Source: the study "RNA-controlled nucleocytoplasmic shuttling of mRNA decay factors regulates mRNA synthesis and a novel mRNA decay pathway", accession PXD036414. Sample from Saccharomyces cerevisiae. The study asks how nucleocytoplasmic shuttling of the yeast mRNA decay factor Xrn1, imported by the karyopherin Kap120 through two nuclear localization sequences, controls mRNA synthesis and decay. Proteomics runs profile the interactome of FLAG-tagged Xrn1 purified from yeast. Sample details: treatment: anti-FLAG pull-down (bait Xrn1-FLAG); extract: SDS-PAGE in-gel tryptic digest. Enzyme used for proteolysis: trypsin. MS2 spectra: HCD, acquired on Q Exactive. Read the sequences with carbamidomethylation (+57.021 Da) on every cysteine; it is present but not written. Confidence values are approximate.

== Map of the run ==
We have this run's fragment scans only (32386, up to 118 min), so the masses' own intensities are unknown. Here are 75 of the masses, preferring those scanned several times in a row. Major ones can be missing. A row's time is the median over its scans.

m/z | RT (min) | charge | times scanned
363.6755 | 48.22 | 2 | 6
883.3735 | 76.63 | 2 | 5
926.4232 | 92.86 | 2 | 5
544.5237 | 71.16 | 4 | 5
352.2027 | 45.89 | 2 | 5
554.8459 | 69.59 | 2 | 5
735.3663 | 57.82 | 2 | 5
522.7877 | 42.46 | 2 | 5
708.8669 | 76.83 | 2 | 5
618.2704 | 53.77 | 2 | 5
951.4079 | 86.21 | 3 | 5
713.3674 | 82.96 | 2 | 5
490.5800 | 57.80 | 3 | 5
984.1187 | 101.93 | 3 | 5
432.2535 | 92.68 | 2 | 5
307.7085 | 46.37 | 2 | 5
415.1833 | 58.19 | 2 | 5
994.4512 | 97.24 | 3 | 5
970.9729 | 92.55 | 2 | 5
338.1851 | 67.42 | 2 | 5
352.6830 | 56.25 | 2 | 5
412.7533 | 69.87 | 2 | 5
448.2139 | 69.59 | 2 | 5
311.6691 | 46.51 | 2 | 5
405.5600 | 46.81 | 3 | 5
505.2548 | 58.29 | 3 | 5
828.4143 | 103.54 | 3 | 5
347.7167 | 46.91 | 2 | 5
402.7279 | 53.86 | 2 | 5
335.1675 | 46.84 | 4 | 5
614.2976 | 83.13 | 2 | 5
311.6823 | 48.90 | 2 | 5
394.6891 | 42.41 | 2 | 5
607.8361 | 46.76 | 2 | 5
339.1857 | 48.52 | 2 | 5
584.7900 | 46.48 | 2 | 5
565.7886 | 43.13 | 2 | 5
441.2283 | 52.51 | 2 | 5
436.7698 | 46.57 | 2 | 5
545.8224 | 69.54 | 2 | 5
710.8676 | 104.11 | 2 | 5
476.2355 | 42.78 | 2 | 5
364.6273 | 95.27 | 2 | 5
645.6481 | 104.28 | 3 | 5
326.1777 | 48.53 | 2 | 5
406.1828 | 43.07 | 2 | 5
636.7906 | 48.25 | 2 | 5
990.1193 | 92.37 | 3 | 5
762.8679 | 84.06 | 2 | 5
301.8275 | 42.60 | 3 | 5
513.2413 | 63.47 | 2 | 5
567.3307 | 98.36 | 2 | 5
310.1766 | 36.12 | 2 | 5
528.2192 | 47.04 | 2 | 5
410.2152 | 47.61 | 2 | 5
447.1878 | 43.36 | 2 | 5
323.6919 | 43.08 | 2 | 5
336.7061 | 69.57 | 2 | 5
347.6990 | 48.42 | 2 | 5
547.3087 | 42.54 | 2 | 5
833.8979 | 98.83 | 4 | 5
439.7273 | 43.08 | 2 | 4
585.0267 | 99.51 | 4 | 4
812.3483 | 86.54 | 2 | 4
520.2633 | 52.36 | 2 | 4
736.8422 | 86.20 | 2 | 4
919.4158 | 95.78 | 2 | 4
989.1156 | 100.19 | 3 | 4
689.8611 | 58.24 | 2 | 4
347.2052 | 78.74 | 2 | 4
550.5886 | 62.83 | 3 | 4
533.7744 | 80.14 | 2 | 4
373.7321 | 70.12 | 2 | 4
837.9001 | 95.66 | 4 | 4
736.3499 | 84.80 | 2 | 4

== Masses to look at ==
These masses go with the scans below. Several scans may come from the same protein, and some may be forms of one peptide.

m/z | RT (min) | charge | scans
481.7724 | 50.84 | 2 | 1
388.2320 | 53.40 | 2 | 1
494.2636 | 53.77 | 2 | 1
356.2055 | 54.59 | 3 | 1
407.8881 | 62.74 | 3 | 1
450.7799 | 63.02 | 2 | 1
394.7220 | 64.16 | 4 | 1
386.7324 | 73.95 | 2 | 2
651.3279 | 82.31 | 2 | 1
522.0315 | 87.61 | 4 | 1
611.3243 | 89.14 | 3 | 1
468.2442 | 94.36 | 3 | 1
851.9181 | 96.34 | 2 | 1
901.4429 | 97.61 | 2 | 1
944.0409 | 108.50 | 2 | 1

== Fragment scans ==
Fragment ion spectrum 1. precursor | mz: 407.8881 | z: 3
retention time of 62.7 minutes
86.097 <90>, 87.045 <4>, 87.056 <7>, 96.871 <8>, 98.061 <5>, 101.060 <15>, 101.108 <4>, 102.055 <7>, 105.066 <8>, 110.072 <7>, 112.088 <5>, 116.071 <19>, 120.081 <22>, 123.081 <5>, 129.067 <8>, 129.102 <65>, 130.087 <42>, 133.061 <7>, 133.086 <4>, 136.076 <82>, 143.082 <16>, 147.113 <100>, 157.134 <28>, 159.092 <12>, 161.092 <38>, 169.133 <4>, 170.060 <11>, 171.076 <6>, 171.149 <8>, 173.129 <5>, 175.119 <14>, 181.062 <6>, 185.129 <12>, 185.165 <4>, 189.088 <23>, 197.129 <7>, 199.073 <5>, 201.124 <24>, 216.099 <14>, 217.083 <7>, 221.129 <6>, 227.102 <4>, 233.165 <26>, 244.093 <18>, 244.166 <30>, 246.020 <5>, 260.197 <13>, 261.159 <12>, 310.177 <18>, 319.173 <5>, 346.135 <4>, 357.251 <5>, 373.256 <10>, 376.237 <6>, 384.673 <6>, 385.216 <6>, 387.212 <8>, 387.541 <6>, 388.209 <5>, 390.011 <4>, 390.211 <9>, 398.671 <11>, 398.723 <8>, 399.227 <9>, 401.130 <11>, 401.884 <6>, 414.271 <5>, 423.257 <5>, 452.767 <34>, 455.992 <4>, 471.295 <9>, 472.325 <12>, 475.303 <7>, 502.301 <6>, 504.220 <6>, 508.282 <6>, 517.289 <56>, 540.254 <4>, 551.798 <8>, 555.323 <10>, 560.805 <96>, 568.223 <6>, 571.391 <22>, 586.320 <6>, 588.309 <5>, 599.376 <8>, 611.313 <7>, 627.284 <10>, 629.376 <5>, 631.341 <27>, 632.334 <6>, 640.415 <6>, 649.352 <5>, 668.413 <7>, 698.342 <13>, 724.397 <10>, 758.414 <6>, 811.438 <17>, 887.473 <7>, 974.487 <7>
Match: TSEVRPELYK [confident, 99%]
Protein: DNA replication licensing factor MCM6 (MCM6, P53091)
Ions assigned:
ion	m/z
y1	147.113
y2	310.177
y3	423.257
y5	649.352
y7²⁺	452.767
y8²⁺	517.289
y9²⁺	560.805
b2	189.088
y1-H2O	129.102
y1-NH3	130.087
y5-H2O	631.341
y5-NH3	632.334
y8-H2O²⁺	508.282
y9-H2O²⁺	551.798
b2-H2O	171.076
a2	161.092
parent-H2O³⁺	401.884
internal SE-H2O	199.073
internal SE	217.083
internal PE	227.102
imm. L/I	86.097
imm. K	101.108
imm. E	102.055
imm. R-NH3	112.088
imm. Y	136.076

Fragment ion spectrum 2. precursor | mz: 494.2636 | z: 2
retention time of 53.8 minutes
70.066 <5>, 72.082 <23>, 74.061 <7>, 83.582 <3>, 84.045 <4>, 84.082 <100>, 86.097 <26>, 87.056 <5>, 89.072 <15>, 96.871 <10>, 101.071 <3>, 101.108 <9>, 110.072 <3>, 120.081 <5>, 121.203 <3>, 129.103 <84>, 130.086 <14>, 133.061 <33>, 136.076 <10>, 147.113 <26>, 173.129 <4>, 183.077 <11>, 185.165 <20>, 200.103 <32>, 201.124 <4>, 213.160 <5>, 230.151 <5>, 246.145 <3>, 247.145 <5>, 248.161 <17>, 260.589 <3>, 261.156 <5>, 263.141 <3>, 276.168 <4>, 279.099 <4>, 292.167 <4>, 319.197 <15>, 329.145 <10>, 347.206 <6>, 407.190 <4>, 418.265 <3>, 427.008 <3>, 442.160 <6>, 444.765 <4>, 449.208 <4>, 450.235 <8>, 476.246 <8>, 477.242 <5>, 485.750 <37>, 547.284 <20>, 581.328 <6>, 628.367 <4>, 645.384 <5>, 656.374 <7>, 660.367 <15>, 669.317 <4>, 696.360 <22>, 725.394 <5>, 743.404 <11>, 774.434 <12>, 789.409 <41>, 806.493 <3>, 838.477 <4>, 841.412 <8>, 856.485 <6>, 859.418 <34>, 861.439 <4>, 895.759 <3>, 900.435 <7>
Match: KYDYVATK [confident, 99%]
Protein: Carbamoyl phosphate synthase arginine-specific large chain (CPA2, P03965)
Ions assigned:
ion	m/z
y1	147.113
y2	248.161
y3	319.197
y4	418.265
y5	581.328
y6	696.360
y7	859.418
b2	292.167
b3	407.190
b5	669.317
b7	841.412
y1-H2O	129.103
y1-NH3	130.086
y2-H2O	230.151
y4-NH3²⁺	201.124
a1	101.108
parent-NH3²⁺	485.750
internal YDY	442.160
imm. V	72.082
imm. T	74.061
imm. K-NH3	84.082
imm. Y	136.076
Probable co-eluting peptide: AQELAEATR, charge 2, m/z 494.76; its peaks: b2 200.103, y2 276.168, b3 329.145, y3 347.206, y4 476.246, y5 547.284, y6 660.367, y7 789.409

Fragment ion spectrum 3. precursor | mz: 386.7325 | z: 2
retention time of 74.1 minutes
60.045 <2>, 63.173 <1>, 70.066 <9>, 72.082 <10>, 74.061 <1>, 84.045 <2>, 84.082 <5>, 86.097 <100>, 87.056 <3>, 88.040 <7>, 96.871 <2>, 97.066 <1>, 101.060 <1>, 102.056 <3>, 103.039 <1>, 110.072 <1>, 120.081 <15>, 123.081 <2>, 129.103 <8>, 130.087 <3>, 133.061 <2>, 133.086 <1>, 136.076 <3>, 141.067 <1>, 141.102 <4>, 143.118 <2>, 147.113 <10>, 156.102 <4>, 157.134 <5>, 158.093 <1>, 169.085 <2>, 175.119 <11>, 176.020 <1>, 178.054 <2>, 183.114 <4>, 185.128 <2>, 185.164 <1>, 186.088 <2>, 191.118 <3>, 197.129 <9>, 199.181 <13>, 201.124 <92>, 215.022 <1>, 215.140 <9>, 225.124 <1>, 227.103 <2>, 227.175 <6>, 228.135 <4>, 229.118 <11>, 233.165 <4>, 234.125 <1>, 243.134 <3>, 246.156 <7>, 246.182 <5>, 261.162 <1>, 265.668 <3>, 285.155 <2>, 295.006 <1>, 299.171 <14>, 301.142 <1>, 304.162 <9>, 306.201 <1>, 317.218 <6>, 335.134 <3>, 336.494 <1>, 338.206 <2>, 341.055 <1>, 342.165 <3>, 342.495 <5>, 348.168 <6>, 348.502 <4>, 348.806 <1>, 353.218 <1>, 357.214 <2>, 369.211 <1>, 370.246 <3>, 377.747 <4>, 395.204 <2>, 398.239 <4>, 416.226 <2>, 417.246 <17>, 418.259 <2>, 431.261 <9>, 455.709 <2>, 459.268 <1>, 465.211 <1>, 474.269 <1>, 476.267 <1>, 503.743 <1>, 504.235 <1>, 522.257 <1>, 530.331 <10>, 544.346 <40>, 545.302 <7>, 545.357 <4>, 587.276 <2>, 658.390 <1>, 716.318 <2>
Match: DILNAVK [fairly confident, 95%]
Protein: Long-chain-fatty-acid--CoA ligase 1 (FAA1, P30624)
Ions assigned:
ion	m/z
y1	147.113
y2	246.182
y3	317.218
y4	431.261
y5	544.346
b2	229.118
y1-H2O	129.103
y1-NH3	130.087
a1	88.040
a2	201.124
internal NA-CO	158.093
internal NA	186.088
internal IL-CO	199.181
internal IL	227.175
internal LN	228.135
internal NAV	285.155
internal LNA	299.171
internal LNAV	398.239
imm. V	72.082
imm. K-NH3	84.082
imm. L/I	86.097
imm. N	87.056

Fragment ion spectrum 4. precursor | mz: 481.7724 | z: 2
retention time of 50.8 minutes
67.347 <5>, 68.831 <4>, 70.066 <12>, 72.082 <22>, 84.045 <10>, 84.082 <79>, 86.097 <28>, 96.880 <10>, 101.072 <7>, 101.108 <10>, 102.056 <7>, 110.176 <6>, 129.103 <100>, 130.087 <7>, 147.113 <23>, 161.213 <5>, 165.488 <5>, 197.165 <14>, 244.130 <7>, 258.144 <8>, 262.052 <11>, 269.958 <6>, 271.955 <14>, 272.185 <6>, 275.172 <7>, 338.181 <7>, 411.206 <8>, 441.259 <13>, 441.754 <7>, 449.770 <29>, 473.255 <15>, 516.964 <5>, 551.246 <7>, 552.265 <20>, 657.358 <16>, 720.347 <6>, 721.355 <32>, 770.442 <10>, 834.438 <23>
Match: KLGIM[Oxidation]EQK [confident, 99%]
Protein: Long-chain-fatty-acid--CoA ligase 1 (FAA1, P30624)
Ions assigned:
ion	m/z
y1	147.113
y2	275.172
y4	551.246
y6	721.355
y7	834.438
y1-H2O	129.103
y1-NH3	130.087
y2-NH3	258.144
y6-CH4SO	657.358
y7-CH4SO	770.442
a1	101.108
parent-CH4SO²⁺	449.770
parent-NH3²⁺	473.255
imm. E-H2O	84.045
imm. K-NH3	84.082
imm. L/I	86.097
imm. Q	101.072
imm. E	102.056

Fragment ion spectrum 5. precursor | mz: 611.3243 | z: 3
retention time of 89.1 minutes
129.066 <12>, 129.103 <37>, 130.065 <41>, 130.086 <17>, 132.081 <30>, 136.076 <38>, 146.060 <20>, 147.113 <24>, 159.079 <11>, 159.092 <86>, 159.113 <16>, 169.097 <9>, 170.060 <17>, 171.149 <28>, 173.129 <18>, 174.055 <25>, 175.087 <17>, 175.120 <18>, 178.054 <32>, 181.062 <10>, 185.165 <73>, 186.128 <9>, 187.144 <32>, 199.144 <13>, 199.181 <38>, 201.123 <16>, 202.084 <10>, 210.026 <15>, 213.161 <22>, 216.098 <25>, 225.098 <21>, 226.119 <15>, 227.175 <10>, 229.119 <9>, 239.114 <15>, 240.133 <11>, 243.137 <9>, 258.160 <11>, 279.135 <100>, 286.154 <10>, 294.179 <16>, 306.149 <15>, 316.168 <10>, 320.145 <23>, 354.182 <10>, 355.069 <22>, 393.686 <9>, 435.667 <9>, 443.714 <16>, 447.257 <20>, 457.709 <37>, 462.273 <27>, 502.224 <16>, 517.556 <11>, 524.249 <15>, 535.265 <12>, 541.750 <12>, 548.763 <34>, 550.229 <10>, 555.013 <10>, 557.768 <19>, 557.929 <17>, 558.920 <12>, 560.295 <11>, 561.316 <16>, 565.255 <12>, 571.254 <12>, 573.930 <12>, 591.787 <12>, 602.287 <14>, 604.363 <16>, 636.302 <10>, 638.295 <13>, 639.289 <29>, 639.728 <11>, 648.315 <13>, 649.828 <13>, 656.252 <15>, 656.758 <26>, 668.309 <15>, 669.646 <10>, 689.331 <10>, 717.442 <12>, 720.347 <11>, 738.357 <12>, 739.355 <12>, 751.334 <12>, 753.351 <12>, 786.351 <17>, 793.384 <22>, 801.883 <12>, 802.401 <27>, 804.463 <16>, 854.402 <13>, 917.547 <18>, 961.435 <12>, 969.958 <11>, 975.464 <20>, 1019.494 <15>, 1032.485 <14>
Match: RTEDHFQLSIAAPAFK with an M+1 precursor [confident, 99%]
Protein: Sporulation-specific chitinase 2 (CTS2, Q06350)
Ions assigned:
ion	m/z
y1	147.113
y2	294.179
y4	462.273
y7	717.442
y8	804.463
y9	917.547
b2	258.160
b4	502.224
b5	639.289
b5²⁺	320.145
b6	786.351
b6²⁺	393.686
b7²⁺	457.709
b9²⁺	557.768
b11²⁺	649.828
y1-H2O	129.103
y1-NH3	130.086
b9-H2O²⁺	548.763

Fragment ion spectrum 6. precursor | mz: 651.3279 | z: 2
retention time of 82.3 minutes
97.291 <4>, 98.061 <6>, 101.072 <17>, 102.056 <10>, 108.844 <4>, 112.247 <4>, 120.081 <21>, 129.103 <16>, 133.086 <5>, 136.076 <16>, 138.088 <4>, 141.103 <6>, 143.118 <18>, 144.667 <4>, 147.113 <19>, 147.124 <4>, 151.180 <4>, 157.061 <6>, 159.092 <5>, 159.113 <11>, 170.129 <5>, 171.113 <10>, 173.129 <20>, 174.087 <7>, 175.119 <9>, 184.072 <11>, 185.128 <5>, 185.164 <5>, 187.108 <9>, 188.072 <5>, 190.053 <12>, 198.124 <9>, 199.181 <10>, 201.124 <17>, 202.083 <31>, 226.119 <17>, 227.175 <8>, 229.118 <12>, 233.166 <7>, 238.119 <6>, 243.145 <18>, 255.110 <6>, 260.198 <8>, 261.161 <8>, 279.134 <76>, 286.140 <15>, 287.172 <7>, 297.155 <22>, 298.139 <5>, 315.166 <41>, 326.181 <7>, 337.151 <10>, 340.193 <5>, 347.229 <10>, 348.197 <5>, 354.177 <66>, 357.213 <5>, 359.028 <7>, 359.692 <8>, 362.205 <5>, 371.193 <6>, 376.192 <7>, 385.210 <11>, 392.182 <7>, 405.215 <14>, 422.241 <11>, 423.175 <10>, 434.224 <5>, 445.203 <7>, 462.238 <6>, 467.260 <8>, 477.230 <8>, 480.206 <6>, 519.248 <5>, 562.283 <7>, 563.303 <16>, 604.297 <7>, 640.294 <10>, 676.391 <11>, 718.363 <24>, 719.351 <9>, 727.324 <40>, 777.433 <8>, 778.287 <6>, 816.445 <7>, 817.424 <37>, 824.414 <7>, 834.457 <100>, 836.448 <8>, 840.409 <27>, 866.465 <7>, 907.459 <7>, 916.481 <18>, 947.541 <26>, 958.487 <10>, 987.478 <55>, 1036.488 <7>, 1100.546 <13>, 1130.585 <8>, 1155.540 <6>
Match: NSIFISYDNTK [fairly confident, 90%]
Protein: Sporulation-specific chitinase 2 (CTS2, Q06350)
Ions assigned:
ion	m/z
y1	147.113
y3	362.205
y4	477.230
y5	640.294
y6	727.324
y7	840.409
y8	987.478
y9	1100.546
b2	202.083
b3	315.166
b4	462.238
b10	1155.540
y1-H2O	129.103
b2-H2O	184.072
b3-H2O	297.155
b3-NH3	298.139
b4-NH3	445.203
b9-H2O	1036.488
a2	174.087
a3	287.172
imm. F	120.081
imm. Y	136.076

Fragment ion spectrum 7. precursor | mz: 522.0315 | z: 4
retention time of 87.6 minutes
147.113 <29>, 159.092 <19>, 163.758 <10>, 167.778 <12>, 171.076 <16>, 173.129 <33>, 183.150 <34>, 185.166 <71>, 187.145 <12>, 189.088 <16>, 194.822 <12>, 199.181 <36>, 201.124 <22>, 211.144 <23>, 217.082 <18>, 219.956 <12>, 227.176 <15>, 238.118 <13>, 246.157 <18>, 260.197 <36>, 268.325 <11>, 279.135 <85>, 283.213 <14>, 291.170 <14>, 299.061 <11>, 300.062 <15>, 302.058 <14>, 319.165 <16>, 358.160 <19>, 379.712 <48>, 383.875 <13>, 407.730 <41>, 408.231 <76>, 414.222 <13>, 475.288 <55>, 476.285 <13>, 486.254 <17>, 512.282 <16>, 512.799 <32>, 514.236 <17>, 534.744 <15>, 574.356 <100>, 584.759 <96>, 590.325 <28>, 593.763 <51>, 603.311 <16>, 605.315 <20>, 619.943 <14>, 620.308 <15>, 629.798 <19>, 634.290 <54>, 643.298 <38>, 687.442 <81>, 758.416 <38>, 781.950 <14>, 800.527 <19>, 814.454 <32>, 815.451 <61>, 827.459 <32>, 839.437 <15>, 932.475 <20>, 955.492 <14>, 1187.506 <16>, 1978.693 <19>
Match: LKDDHSGCTATVILVSQLK [fairly confident, 90%]
Protein: Protein phosphatase 2C homolog 3 (PTC3, P34221)
Ions assigned:
ion	m/z
y1	147.113
y2	260.197
y4	475.288
y5	574.356
y6	687.442
y7	800.527
b11²⁺	593.763
b12²⁺	643.298
b11-H2O²⁺	584.759
b12-H2O²⁺	634.290

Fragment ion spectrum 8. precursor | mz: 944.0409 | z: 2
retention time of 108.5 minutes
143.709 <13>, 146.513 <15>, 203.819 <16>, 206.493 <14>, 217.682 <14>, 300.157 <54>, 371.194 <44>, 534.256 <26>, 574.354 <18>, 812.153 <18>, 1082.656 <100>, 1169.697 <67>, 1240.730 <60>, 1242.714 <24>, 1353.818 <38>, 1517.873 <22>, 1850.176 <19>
Match: DALAYLASPAVVAASAVLGK [fairly confident, 90%]
Protein: Homoaconitase, mitochondrial (LYS4, P49367)
Ions assigned:
ion	m/z
y6	574.354
y12	1082.656
y13	1169.697
y14	1240.730
y15	1353.818
b3	300.157
b4	371.194
b5	534.256

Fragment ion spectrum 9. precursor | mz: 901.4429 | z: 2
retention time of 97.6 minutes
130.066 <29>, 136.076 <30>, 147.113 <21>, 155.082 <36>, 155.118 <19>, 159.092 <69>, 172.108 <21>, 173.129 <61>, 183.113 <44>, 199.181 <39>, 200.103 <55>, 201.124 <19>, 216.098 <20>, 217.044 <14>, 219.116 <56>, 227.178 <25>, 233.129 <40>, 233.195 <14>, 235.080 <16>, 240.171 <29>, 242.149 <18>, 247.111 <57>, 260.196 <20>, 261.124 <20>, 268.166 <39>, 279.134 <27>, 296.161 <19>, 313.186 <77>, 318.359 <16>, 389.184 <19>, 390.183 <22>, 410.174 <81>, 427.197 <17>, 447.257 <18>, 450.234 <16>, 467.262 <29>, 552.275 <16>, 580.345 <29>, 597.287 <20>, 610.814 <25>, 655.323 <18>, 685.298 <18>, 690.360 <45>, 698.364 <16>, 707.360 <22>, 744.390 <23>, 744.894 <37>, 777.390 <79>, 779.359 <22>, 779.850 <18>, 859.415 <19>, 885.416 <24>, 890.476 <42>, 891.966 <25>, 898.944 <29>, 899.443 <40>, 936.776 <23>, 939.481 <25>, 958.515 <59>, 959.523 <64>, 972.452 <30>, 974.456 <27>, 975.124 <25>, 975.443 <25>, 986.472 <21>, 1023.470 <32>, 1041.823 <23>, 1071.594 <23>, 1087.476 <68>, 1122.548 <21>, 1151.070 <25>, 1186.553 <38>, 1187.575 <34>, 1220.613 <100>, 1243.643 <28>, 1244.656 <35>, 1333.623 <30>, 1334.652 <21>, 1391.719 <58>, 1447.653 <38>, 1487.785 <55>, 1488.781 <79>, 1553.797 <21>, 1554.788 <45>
Match: LLQNFVDSSVETM[Oxidation]FR [fairly confident, 90%]
Protein: Sporulation-specific chitinase 2 (CTS2, Q06350)
Ions assigned:
ion	m/z
y7	885.416
y8	972.452
y9	1087.476
y10	1186.553
y11	1333.623
y12	1447.653
b2	227.178
y10-CH4SO	1122.548
y13-H2O²⁺	779.359
y13-NH3²⁺	779.850
a2	199.181

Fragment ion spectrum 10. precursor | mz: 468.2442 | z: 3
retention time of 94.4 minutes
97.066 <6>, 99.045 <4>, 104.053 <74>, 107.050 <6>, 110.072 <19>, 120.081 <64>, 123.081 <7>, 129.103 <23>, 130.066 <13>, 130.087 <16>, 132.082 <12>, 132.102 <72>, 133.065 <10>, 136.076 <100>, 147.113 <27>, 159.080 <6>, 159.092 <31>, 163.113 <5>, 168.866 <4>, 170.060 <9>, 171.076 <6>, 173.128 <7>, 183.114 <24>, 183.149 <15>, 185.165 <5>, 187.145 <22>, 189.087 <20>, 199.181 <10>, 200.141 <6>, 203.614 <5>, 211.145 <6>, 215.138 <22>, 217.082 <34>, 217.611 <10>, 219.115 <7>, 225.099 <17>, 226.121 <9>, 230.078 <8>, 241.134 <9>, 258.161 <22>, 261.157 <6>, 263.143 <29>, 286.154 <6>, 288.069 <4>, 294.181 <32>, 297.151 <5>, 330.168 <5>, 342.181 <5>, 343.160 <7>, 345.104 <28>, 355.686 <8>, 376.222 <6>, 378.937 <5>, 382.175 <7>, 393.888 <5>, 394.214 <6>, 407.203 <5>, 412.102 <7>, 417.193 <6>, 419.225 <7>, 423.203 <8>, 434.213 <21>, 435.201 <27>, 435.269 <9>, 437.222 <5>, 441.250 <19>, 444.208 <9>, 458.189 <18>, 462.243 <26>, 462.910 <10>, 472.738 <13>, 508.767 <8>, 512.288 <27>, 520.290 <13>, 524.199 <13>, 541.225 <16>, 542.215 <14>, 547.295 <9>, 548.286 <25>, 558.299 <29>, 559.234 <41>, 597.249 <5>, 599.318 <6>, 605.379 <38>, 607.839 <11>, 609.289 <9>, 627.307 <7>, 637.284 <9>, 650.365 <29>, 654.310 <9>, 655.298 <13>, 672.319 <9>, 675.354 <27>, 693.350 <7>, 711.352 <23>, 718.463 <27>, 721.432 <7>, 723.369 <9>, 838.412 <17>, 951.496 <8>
Match: QVSHIYYAFFK [confident, 99%]
Protein: Sporulation-specific chitinase 2 (CTS2, Q06350)
Ions assigned:
ion	m/z
y1	147.113
y2	294.181
y3	441.250
y4	512.288
y5	675.354
y6	838.412
y7	951.496
y1-H2O	129.103
y1-NH3	130.087
b4-H2O	434.213
b4-NH3	435.201
b4-H2O²⁺	217.611
b5-H2O	547.295
b5-NH3	548.286
b6-NH3	711.352
b6-H2O²⁺	355.686
b7-H2O²⁺	437.222
b8-H2O²⁺	472.738
a2	200.141
parent-H2O³⁺	462.243
internal YAF	382.175
imm. H	110.072
imm. F	120.081
imm. Y	136.076

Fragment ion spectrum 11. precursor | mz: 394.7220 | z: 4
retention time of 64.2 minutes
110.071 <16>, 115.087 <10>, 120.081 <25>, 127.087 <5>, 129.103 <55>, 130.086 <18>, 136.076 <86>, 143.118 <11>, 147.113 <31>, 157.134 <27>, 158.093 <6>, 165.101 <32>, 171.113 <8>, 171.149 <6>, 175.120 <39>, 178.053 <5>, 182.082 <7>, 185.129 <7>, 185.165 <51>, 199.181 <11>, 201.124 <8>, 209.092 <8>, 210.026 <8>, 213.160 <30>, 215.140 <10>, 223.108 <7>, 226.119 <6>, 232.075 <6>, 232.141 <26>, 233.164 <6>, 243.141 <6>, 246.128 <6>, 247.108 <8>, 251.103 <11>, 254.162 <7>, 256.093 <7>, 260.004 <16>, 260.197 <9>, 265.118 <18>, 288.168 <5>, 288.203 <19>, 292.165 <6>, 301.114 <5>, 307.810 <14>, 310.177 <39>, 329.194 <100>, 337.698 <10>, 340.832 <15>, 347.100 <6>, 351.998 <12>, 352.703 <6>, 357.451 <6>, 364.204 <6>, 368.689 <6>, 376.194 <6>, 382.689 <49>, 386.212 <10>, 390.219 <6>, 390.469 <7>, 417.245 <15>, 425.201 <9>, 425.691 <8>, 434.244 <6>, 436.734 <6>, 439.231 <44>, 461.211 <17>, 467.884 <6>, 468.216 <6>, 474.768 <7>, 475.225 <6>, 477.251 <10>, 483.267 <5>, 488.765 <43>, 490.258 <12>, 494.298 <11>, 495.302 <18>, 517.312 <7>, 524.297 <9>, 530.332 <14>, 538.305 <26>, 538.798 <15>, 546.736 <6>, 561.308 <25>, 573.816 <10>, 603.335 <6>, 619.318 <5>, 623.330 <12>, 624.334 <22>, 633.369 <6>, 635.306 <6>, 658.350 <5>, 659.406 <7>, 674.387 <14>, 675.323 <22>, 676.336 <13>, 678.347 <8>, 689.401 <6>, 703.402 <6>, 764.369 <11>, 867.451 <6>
Match: NKDTAPHIVVATPGR [confident, 98%]
Protein: ATP-dependent RNA helicase SUB2 (SUB2, Q07478)
Ions assigned:
ion	m/z
y1	175.120
y2	232.141
y3	329.194
y3²⁺	165.101
b7	764.369
b7²⁺	382.689
b8²⁺	439.231
b9²⁺	488.765
b10²⁺	538.305
b11²⁺	573.816
y1-NH3	158.093
y5-H2O	483.267
y6-NH3²⁺	292.165
b2-NH3	226.119
parent-H2O⁴⁺	390.219
parent-NH3⁴⁺	390.469
imm. H	110.071

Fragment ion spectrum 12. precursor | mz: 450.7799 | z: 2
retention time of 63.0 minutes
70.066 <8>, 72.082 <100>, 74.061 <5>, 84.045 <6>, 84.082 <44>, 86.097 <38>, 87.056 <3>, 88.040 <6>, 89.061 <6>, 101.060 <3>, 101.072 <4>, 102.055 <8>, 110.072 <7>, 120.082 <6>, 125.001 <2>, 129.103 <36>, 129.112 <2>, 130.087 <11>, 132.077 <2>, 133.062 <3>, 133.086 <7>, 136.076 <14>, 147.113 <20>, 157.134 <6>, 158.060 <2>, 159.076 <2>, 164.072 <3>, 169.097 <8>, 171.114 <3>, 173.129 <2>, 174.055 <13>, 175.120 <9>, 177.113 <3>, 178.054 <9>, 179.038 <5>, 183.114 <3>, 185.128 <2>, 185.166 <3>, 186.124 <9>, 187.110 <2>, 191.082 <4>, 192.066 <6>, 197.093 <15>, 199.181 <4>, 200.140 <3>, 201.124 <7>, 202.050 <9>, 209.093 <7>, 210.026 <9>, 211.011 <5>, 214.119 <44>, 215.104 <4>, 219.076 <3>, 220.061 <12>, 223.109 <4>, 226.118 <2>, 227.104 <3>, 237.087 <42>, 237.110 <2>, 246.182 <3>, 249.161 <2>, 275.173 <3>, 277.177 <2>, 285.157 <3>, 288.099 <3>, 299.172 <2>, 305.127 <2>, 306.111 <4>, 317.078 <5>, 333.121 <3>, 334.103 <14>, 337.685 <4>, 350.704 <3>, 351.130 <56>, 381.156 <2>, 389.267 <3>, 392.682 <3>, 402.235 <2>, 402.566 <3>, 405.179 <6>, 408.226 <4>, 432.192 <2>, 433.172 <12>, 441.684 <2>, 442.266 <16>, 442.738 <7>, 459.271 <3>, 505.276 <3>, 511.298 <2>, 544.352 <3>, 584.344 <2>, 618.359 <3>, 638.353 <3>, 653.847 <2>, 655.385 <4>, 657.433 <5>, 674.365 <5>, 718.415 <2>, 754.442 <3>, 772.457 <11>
Compared with scan 3, the neutral mass is about 128.09 Da heavier. Recurring here: scan 3's y1, y2 and y5.
Match: KDILNAVK [confident, 99%]
Protein: Long-chain-fatty-acid--CoA ligase 1 (FAA1, P30624)
Ions assigned:
ion	m/z
y1	147.113
y2	246.182
y5	544.352
y6	657.433
y7	772.457
b5	584.344
b6	655.385
b7	754.442
y1-H2O	129.103
y1-NH3	130.087
b2-H2O	226.118
b2-NH3	227.104
b6-NH3	638.353
parent-NH3²⁺	442.266
internal NAV	285.157
internal LNA	299.172
imm. V	72.082
imm. K-NH3	84.082
imm. L/I	86.097
imm. N	87.056
imm. D	88.040

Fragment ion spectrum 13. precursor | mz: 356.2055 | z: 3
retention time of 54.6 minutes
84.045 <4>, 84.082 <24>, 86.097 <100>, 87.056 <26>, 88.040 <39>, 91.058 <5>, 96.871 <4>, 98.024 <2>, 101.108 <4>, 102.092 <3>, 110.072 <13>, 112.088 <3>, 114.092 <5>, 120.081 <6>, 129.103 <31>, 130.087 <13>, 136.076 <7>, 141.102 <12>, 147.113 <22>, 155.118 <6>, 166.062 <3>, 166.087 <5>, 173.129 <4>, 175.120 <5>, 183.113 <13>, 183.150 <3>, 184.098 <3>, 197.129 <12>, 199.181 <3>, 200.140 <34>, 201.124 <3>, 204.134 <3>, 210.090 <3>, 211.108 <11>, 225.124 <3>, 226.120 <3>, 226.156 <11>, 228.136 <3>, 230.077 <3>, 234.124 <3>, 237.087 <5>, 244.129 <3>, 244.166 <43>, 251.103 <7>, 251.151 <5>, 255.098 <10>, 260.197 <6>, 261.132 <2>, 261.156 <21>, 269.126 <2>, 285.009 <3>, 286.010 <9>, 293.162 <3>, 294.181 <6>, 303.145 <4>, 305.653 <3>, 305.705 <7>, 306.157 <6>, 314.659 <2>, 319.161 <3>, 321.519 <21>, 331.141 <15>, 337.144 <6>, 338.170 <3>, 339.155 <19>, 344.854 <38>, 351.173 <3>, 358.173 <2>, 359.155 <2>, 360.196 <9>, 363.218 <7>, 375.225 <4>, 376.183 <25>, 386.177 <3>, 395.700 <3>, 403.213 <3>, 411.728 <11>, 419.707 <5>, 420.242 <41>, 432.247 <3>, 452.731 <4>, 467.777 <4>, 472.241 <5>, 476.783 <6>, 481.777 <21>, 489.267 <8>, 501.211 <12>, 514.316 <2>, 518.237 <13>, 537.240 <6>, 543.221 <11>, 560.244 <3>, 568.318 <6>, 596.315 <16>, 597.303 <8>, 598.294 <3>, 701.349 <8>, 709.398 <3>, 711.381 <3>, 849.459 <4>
Match: NINDRPIPK [confident, 99%]
Protein: Uncharacterized protein YOL098C (YOL098C, Q12496)
Ions assigned:
ion	m/z
y1	147.113
y2	244.166
y5²⁺	305.705
y6²⁺	363.218
y7²⁺	420.242
y8²⁺	476.783
b2	228.136
y1-H2O	129.103
y1-NH3	130.087
y2-H2O	226.156
y7-NH3²⁺	411.728
y8-H2O²⁺	467.777
b2-NH3	211.108
b7-H2O²⁺	403.213
a1	87.056
a2	200.140
internal NDR	386.177
imm. K-NH3	84.082
imm. L/I	86.097
imm. D	88.040
imm. K	101.108
imm. R-NH3	112.088

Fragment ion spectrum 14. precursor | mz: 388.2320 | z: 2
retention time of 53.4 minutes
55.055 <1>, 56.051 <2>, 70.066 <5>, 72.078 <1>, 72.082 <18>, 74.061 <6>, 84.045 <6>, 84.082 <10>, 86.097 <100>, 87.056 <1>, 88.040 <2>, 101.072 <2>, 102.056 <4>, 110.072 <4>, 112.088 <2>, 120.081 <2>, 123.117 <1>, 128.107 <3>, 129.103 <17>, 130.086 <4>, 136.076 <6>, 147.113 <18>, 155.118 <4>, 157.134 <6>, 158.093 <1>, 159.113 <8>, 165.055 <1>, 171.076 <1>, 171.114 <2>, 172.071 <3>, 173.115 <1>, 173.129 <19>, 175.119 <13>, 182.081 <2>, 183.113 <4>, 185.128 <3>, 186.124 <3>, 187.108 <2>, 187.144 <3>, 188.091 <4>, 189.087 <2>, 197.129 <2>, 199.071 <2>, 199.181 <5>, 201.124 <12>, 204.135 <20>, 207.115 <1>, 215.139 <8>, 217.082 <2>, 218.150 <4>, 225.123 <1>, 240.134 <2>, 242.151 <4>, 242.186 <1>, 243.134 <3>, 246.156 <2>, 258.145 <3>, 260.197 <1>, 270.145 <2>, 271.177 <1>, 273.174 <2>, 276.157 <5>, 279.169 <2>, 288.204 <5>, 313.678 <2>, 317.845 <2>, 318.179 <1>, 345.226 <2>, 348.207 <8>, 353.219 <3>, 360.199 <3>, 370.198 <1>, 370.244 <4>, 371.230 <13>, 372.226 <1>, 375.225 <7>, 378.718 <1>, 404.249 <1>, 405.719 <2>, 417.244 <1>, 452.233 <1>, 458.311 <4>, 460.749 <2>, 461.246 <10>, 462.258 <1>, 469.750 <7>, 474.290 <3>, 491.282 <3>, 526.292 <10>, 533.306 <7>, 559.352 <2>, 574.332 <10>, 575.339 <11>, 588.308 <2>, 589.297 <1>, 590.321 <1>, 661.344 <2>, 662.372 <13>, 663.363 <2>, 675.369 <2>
Match: LSTVVEK [confident, 99%]
Protein: Nucleolar complex protein 2 (NOC2, P39744)
Ions assigned:
ion	m/z
y1	147.113
y2	276.157
y3	375.225
y4	474.290
y5	575.339
y6	662.372
b2	201.124
y1-H2O	129.103
y1-NH3	130.086
y2-H2O	258.145
y5-H2O²⁺	279.169
b2-H2O	183.113
a2	173.129
internal ST-H2O	171.076
internal ST	189.087
imm. V	72.082
imm. T	74.061
imm. E-H2O	84.045
imm. K-NH3	84.082
imm. L/I	86.097
imm. E	102.056

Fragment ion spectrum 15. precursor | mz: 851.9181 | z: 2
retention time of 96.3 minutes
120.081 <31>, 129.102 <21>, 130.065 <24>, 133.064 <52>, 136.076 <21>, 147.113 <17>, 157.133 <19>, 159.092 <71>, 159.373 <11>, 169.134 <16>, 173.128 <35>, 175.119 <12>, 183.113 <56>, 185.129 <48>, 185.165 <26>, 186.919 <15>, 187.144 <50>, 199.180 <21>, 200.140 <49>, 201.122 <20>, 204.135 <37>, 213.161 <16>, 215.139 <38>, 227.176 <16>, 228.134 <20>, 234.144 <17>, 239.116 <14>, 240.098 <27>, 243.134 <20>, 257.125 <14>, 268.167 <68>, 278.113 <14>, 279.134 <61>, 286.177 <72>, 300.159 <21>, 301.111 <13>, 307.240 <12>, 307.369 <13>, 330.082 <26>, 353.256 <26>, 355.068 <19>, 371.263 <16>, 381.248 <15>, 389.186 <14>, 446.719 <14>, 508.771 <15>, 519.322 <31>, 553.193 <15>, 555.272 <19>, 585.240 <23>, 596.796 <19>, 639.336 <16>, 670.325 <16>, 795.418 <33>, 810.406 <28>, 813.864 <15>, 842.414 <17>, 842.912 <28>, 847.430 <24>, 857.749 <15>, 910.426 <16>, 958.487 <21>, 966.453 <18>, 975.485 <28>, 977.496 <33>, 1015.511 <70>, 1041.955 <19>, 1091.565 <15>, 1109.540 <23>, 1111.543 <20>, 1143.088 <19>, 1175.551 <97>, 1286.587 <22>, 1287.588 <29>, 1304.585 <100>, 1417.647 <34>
Match: LATIECGYFETALSK [fairly confident, 90%]
Protein: Uncharacterized protein YOL098C (YOL098C, Q12496)
Ions assigned:
ion	m/z
y1	147.113
y2	234.144
y5	519.322
y7	795.418
y8	958.487
y9	1015.511
y10	1175.551
y11	1304.585
y12	1417.647
b2	185.129
b3	286.177
y1-H2O	129.102
y11-H2O	1286.587
b3-H2O	268.167
b4-H2O	381.248
b6-H2O	670.325
a2	157.133
parent-H2O²⁺	842.912
imm. F	120.081
imm. Y	136.076
y11-H2O isotope	1287.588

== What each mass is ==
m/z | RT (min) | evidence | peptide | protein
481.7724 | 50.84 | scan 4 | KLGIM[Oxidation]EQK | FAA1
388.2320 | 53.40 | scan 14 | LSTVVEK | NOC2
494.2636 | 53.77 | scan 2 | KYDYVATK | CPA2
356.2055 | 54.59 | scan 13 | NINDRPIPK | YOL098C
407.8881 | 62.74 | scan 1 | TSEVRPELYK | MCM6
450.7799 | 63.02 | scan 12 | KDILNAVK | FAA1
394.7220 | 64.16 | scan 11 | NKDTAPHIVVATPGR | SUB2
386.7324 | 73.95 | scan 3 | DILNAVK | FAA1
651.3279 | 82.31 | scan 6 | NSIFISYDNTK | CTS2
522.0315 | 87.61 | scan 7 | LKDDHSGCTATVILVSQLK | PTC3
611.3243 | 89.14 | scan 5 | RTEDHFQLSIAAPAFK with an M+1 precursor | CTS2
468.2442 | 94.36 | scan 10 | QVSHIYYAFFK | CTS2
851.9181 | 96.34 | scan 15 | LATIECGYFETALSK | YOL098C
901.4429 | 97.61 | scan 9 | LLQNFVDSSVETM[Oxidation]FR | CTS2
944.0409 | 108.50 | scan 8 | DALAYLASPAVVAASAVLGK | LYS4

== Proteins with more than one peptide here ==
- Scans 3, 4 and 12: 3 peptides of Long-chain-fatty-acid--CoA ligase 1 (FAA1, P30624). These scans cover residues 612-619 and 683-690 of its 700 residues.
- Scans 5, 6, 9 and 10: 4 peptides of Sporulation-specific chitinase 2 (CTS2, Q06350). These scans cover residues 99-109, 198-212, 257-272 and 417-427 of its 511 residues.
- Scans 13 and 15: 2 peptides of Uncharacterized protein YOL098C (YOL098C, Q12496). These scans cover residues 496-504 and 932-946 of its 1037 residues.